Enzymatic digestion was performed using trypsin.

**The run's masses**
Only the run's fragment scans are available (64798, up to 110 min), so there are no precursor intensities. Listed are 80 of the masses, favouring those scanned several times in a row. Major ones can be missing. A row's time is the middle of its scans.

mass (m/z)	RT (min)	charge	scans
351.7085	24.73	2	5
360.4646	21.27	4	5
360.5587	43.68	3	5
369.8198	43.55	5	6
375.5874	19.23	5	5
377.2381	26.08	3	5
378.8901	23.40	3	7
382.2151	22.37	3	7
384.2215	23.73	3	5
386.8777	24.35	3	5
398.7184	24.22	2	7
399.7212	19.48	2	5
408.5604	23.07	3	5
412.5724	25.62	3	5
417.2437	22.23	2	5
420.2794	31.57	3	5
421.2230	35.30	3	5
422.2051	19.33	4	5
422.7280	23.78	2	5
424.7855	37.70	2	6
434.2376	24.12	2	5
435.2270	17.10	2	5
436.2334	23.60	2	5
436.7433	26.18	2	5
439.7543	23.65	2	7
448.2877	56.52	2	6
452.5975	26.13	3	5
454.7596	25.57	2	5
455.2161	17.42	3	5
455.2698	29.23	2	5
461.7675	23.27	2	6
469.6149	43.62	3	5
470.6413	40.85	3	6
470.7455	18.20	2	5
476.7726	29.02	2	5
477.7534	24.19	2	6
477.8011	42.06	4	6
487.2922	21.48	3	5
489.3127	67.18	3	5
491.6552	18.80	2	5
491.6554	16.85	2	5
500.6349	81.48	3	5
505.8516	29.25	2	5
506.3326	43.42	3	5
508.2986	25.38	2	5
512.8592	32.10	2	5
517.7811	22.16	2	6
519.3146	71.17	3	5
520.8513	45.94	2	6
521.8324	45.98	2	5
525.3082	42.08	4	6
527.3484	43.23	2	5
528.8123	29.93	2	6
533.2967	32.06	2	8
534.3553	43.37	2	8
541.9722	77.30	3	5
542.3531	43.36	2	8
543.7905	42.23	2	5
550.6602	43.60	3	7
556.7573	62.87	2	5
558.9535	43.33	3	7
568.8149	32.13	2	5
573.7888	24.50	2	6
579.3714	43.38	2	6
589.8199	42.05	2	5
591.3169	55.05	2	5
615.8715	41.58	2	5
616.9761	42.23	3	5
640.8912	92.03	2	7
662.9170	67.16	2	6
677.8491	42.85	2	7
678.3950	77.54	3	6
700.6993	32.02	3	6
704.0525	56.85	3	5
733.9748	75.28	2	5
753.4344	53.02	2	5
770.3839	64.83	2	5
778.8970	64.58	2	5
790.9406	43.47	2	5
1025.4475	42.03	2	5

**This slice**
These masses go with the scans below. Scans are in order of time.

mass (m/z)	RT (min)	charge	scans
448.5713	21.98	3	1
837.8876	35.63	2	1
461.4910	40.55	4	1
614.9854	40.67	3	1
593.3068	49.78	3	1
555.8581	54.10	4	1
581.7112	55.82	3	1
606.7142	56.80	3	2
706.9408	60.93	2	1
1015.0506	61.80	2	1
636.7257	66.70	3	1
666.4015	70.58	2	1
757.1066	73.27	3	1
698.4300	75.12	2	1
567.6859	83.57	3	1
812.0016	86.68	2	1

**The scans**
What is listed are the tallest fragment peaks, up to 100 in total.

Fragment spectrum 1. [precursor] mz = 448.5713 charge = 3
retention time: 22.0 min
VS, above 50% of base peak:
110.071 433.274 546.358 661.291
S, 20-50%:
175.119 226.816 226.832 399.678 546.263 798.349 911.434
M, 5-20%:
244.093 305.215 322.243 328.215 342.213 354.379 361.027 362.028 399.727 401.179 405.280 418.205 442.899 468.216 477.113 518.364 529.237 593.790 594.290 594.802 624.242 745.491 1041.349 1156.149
Potential peptides:
* (+304.21)-QLHDQNER (99%)
Peak labels: H immonium 110.071; y1 175.119; int(DQ) 244.093; tag ion 305.215; b3++ 342.213; y6++ 399.678; b4++ 399.727; y3-NH3 401.179; a1 405.280; y3 418.205; b1 433.274; prec-NH3+++ 442.899; a2 518.364; y4-NH3 529.237; y4 546.263; b2 546.358; y5 661.291; y6 798.349; y7 911.434

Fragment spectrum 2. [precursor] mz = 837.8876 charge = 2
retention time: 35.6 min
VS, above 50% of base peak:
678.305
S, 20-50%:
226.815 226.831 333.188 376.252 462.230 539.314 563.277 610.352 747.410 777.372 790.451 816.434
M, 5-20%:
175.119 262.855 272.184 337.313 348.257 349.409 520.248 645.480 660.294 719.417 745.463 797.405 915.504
Potential peptides: unknown

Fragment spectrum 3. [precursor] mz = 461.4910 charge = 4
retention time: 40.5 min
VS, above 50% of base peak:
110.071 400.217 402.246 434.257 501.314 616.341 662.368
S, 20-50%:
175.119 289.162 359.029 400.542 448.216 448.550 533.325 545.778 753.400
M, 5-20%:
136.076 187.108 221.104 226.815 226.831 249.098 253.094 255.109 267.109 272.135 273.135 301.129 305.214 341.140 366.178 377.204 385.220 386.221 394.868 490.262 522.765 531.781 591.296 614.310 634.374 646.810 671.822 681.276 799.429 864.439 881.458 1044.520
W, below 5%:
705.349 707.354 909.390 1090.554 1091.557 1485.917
Potential peptides:
* (+304.21)-EVEHYQHDVLNR (99%)
Peak labels: H immonium 110.071; Y immonium 136.076; y1 175.119; int(EH-H2O) 249.098; int(HD) 253.094; int(EH) 267.109; y2-NH3 272.135; int(HY-CO) 273.135; y2 289.162; int(HY) 301.129; tag ion 305.214; int(VEH) 366.178; y6++ 377.204; y3-NH3 385.220; b4++ 400.217; y3 402.246; b1 434.257; b8+++ 448.216; b8+++ 13C 448.550; y4 501.314; y8++ 522.765; b2 533.325; b6++ 545.778; y9++ 591.296; b7++ 614.310; y5 616.341; a3 634.374; y10-H2O++ 646.810; b3 662.368; b8++ 671.822; y11++ 705.349; y6 753.400; b4 799.429; y7-NH3 864.439; y7 881.458; y8 1044.520; b6 1090.554; b6 13C 1091.557

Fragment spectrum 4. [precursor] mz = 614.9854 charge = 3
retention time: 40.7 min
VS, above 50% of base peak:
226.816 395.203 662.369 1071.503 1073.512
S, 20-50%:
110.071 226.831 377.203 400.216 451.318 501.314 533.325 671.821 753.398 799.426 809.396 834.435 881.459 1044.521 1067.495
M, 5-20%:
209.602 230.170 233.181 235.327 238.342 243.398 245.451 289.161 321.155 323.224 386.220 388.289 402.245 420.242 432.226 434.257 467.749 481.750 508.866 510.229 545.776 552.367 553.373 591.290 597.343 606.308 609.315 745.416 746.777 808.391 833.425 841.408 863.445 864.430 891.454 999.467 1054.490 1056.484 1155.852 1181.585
Same neutral mass as scan 3, in a different charge state and at about the same time. Recurring here: that scan's y2, y3, y4, y6, y6++, y7, y8 and y9++.
Potential peptides:
* (+304.21)-EVEHYQHDVLNR (99%)
Peak labels: H immonium 110.071; y2 289.161; y6++ 377.203; b4++ 400.216; y3 402.245; y7-H2O++ 432.226; b1 434.257; b5++ 481.750; y4 501.314; b2 533.325; b6++ 545.776; y9++ 591.290; prec-NH3+++ 609.315; b3 662.369; b8++ 671.821; y6 753.398; b4 799.426; y7-H2O 863.445; y7-NH3 864.430; y7 881.459; y8 1044.521; b6-NH3 1073.512; y9 1181.585

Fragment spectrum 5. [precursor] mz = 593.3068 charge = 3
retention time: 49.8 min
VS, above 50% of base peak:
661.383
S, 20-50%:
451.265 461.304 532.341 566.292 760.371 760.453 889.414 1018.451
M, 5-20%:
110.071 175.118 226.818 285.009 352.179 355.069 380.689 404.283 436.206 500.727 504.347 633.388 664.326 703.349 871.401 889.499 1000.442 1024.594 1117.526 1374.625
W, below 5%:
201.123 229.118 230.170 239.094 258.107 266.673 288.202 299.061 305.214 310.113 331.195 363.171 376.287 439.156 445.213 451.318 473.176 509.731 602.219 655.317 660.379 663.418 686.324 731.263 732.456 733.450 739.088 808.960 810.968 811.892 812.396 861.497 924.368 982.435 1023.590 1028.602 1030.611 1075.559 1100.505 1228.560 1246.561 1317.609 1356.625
Potential peptides:
* (+304.21)-VGAEVEEGHDYIR (99%)
Peak labels: H immonium 110.071; y1 175.118; int(EV-CO) 201.123; int(EV) 229.118; int(GAE) 258.107; y2 288.202; tag ion 305.214; int(GHD) 310.113; y5++ 352.179; a1 376.287; y6++ 380.689; b1 404.283; y7-H2O++ 436.206; int(EGHD) 439.156; y7++ 445.213; y3 451.265; b2 461.304; int(GHDY) 473.176; y8-H2O++ 500.727; a3 504.347; y8++ 509.731; b3 532.341; y4 566.292; a4 633.388; b10-H2O++ 655.317; b4 661.383; b10++ 664.326; y5-NH3 686.324; y5 703.349; a5 732.456; y6 760.371; b5 760.453; a6 861.497; y7-H2O 871.401; y7 889.414; b6 889.499; y8-H2O 1000.442; y8 1018.451; b8 1075.559; y9-NH3 1100.505; y9 1117.526; y10-H2O 1228.560; y10 1246.561; y11 1317.609; y12-H2O 1356.625; y12 1374.625

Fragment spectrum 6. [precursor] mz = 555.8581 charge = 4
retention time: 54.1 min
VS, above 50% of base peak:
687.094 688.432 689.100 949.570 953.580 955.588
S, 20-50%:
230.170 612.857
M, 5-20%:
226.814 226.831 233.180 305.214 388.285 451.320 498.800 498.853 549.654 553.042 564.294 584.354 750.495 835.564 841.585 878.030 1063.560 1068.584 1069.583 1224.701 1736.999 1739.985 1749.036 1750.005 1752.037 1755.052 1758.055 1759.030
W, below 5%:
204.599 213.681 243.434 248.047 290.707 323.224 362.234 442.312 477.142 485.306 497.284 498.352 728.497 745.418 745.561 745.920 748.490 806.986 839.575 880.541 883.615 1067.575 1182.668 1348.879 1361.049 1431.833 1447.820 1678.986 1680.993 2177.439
Potential peptides:
* (+304.21)-GSDK(+304.21)LDIK(+304.21)K(+304.21) (85%)
Peak labels: tag ion 305.214; b1 362.234; y2++ 442.312; y1 451.320; b4++ 498.800; y3++ 498.853; y6+++ 553.042; b3 564.294; b6++ 612.857; y2 883.615; b6 1224.701

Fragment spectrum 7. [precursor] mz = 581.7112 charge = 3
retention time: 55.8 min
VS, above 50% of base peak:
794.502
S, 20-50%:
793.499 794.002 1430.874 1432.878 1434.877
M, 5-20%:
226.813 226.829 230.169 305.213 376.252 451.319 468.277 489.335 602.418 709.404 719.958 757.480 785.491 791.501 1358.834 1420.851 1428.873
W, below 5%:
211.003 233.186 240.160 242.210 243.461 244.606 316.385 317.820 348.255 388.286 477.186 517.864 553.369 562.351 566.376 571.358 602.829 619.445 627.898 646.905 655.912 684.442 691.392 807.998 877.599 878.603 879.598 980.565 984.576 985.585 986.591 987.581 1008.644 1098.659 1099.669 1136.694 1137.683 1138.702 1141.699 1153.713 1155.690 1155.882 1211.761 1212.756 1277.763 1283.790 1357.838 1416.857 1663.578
Potential peptides:
* (+304.21)-ALLK(+304.21)EEK(+304.21) (90%)
Peak labels: tag ion 305.213; a1 348.255; b1 376.252; y1 451.319; b2 489.335; b4++ 517.864; y2-H2O 562.351; y4++ 571.358; b3 602.418; y5++ 627.898; b6++ 646.905; y6++ 684.442; y3-H2O 691.392; y3 709.404; y4 1141.699

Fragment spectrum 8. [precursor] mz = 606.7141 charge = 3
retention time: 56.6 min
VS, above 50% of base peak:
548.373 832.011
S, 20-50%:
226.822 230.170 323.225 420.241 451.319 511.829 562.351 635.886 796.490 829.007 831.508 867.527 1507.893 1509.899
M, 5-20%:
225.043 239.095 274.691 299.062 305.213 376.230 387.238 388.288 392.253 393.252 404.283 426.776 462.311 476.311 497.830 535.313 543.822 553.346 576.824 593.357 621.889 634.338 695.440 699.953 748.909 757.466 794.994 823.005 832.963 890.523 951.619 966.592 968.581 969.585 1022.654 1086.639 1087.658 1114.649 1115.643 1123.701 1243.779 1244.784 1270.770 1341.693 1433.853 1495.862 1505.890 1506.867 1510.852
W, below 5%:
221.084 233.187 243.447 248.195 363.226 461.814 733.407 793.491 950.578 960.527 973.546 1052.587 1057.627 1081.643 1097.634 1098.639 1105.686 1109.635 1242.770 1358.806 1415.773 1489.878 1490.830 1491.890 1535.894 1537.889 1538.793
Potential peptides:
* (+304.21)-DK(+304.21)VATFPK(+304.21) (99%)
Peak labels: y2++ 274.691; tag ion 305.213; b1 420.241; b2++ 426.776; y1 451.319; b3++ 476.311; b4++ 511.829; y2 548.373; b5-H2O++ 553.346; b5++ 562.351; b6++ 635.886; y3 695.440; y7++ 699.953; y4 796.490; y5 867.527; b3 951.619; y6 966.592; b4 1022.654; b5-H2O 1105.686; b5 1123.701; a6 1242.770; b6 1270.770

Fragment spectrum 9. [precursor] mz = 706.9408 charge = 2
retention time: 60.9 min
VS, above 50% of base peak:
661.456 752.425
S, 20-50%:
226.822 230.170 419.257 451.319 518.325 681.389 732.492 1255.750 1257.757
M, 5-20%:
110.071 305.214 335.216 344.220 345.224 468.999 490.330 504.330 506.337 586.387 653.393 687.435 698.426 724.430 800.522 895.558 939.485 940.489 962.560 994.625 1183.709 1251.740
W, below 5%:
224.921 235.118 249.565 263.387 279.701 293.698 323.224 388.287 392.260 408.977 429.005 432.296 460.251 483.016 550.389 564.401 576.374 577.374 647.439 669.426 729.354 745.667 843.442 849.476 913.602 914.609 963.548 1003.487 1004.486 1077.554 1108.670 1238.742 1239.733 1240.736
Potential peptides:
* (+304.21)-NVYAPLK(+304.21) (99%)
Peak labels: tag ion 305.214; b1 419.257; y1 451.319; a2 490.330; b2 518.325; y2 564.401; a3 653.393; y3 661.456; b3 681.389; prec-NH3++ 698.426; a4 724.430; y4 732.492; b4 752.425; b5 849.476; y5 895.558; b6 962.560; y6 994.625

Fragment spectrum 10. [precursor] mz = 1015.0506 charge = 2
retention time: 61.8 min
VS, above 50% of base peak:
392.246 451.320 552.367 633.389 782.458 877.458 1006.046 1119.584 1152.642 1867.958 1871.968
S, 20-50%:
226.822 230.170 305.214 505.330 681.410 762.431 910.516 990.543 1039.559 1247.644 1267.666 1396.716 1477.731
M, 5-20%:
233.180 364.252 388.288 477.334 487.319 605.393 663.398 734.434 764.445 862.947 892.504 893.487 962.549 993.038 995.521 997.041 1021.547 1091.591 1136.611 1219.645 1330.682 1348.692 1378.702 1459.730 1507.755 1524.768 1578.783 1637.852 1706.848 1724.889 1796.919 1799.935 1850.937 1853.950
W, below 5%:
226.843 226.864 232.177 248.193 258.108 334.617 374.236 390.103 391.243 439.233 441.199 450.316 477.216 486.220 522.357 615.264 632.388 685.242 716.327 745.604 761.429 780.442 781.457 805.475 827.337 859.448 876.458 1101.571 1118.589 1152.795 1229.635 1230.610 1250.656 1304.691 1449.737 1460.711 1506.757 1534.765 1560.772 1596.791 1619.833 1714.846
Potential peptides:
* (+304.21)-SIQEDLEQTETK(+304.21) (99%)
Peak labels: int(QE) 258.108; tag ion 305.214; a1 364.252; b1 392.246; y1 451.320; a2 477.334; int(IQED) 486.220; b2-H2O 487.319; b2 505.330; y2 552.367; a3 605.393; b3 633.389; y3-H2O 663.398; y3 681.410; a4 734.434; b4 762.431; y4-H2O 764.445; y4 782.458; b5-H2O 859.448; b5 877.458; y5-H2O 892.504; y5-NH3 893.487; y5 910.516; a6 962.549; b6 990.543; prec-H2O++ 1006.046; y6-H2O 1021.547; y6 1039.559; a7 1091.591; b7-H2O 1101.571; b7 1119.584; y7 1152.642; a8 1219.645; b8-H2O 1229.635; b8-NH3 1230.610; b8 1247.644; y8 1267.666; b9-H2O 1330.682; b9 1348.692; y9-H2O 1378.702; y9 1396.716; a10 1449.737; b10-H2O 1459.730; b10-NH3 1460.711; b10 1477.731; y10-H2O 1506.757; y10-NH3 1507.755; y10 1524.768; b11-H2O 1560.772; b11 1578.783; y11-H2O 1619.833; y11 1637.852

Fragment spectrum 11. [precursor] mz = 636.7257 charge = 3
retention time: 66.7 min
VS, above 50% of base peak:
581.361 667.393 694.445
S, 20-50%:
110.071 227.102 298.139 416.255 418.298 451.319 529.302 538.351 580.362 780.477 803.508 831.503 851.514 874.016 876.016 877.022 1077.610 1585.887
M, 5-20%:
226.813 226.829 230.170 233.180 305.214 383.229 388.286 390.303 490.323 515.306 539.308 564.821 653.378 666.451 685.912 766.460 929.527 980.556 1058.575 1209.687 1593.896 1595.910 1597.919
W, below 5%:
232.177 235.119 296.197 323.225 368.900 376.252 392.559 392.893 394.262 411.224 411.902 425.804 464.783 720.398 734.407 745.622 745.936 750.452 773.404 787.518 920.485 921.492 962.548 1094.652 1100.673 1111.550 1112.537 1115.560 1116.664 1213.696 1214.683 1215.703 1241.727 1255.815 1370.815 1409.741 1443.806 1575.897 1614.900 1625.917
Potential peptides:
* (+304.21)-LK(+304.21)EYLDSK(+304.21) (99%)
Peak labels: tag ion 305.214; a1 390.303; b1 418.298; b2++ 425.804; y1 451.319; b3++ 490.323; y2 538.351; y3 653.378; b6++ 685.912; y7++ 745.936; y4 766.460; y5 929.527; y6 1058.575; b6 1370.815

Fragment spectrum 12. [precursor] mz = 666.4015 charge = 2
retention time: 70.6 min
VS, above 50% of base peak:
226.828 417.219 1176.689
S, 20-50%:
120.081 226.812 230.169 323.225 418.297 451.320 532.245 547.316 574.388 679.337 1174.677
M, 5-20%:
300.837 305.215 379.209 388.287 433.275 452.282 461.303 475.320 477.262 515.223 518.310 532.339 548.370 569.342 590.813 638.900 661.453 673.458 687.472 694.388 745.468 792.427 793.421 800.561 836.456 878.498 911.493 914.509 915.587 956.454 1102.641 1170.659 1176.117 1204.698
Potential peptides:
* (+304.21)-LGVLLN(+0.98)NQR (99%)
Peak labels: tag ion 305.215; y3 417.219; b1 418.297; b2 475.320; y4-NH3 515.223; y4 532.245; b3 574.388; b4 687.472; b5 800.561; y8 914.509; b6 915.587

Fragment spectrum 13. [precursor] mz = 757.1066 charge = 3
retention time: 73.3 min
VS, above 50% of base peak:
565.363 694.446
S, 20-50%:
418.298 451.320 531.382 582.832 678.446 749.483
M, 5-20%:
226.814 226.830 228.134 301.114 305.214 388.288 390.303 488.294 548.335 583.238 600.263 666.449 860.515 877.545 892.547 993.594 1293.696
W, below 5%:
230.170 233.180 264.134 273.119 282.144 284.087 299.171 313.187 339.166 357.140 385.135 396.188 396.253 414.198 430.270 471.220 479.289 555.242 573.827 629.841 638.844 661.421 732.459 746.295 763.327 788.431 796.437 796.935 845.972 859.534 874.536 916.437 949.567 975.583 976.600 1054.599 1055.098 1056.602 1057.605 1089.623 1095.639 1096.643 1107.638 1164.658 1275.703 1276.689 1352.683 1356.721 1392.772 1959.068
Potential peptides:
* (+304.21)-LIYPTTNGEVQALNK(+304.21) (99%)
Peak labels: int(VQ) 228.134; int(TNG) 273.119; int(VQA) 299.171; int(NGE) 301.114; tag ion 305.214; int(QAL) 313.187; a1 390.303; int(PTTN) 414.198; b1 418.298; y1 451.320; int(PTTNG) 471.220; b2 531.382; y2-NH3 548.335; y2 565.363; int(PTTNGE) 600.263; y3-NH3 661.421; a3 666.449; y3 678.446; b3 694.446; y4-NH3 732.459; y4 749.483; y12++ 788.431; y5-NH3 860.515; b5-H2O 874.536; y5 877.545; b5 892.547; b6-H2O 975.583; b6 993.594; b7-H2O 1089.623; b7 1107.638; b8 1164.658; b9 1293.696; b10 1392.772

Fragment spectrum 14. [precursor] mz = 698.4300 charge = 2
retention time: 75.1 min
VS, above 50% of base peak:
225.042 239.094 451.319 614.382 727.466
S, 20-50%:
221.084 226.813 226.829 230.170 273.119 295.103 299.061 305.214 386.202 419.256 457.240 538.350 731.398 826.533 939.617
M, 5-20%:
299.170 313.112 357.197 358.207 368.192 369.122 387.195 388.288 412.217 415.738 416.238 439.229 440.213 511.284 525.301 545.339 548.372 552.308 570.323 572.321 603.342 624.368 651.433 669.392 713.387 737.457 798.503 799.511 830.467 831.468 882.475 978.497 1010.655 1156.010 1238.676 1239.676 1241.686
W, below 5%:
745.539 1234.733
Potential peptides:
* SANIALVLYK(+304.21) (99%)
Peak labels: b3 273.119; int(ANI) 299.170; tag ion 305.214; a4 358.207; b4-H2O 368.192; b4 386.202; b5-H2O 439.229; b5-NH3 440.213; y1 451.319; b5 457.240; b6-H2O 552.308; b6 570.323; y2 614.382; b7 669.392; y3 727.466; y4 826.533; y5 939.617; y6 1010.655

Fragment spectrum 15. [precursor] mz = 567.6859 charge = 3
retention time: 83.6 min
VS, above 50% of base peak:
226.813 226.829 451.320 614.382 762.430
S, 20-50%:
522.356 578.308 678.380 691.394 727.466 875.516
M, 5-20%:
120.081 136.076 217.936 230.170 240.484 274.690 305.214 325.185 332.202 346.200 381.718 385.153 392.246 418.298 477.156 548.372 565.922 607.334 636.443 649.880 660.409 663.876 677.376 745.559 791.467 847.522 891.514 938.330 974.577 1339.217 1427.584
Against scan 14, the neutral mass is about 305.19 Da heavier. Shared peaks include scan 14's y1, y2 and y3. Shifted by that mass: scan 14's b3 to 578.308, b4 to 691.394, b5 to 762.430, b6 to 875.516, b7 to 974.577.
Potential peptides:
* (+304.21)-SAN(+0.98)IALVLYK(+304.21) (98%)
Peak labels: Y immonium 136.076; tag ion 305.214; b1 392.246; y1 451.320; b3 578.308; y2 614.382; b4 691.394; y3 727.466; b5 762.430; a6 847.522; b6 875.516; b7 974.577

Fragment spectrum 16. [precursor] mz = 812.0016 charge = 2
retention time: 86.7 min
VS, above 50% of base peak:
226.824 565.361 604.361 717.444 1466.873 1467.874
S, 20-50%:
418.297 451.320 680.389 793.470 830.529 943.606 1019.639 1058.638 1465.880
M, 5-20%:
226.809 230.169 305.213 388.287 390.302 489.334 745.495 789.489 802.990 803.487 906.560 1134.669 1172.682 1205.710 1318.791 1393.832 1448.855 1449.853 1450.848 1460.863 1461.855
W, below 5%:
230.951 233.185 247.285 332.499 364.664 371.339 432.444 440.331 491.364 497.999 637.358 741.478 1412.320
Potential peptides:
* (+304.21)-LADLLLDNK(+304.21) (99%)
Peak labels: tag ion 305.213; a1 390.302; b1 418.297; y1 451.320; b2 489.334; y2 565.361; b3 604.361; y3 680.389; b4 717.444; y4 793.470; prec-H2O++ 802.990; prec-NH3++ 803.487; b5 830.529; y5 906.560; b6 943.606; y6 1019.639; b7 1058.638; y7 1134.669; b8 1172.682; y8 1205.710

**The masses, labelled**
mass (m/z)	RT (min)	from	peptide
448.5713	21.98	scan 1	(+304.21)-QLHDQNER
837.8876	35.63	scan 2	unassigned
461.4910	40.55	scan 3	(+304.21)-EVEHYQHDVLNR
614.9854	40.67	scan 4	(+304.21)-EVEHYQHDVLNR
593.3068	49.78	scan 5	(+304.21)-VGAEVEEGHDYIR
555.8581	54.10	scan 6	(+304.21)-GSDK(+304.21)LDIK(+304.21)K(+304.21)
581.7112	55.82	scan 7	(+304.21)-ALLK(+304.21)EEK(+304.21)
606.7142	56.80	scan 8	(+304.21)-DK(+304.21)VATFPK(+304.21)
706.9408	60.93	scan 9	(+304.21)-NVYAPLK(+304.21)
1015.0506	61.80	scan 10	(+304.21)-SIQEDLEQTETK(+304.21)
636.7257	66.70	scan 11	(+304.21)-LK(+304.21)EYLDSK(+304.21)
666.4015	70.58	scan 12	(+304.21)-LGVLLN(+0.98)NQR
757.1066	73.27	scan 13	(+304.21)-LIYPTTNGEVQALNK(+304.21)
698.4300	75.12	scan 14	SANIALVLYK(+304.21)
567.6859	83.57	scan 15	(+304.21)-SAN(+0.98)IALVLYK(+304.21)
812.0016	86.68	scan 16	(+304.21)-LADLLLDNK(+304.21)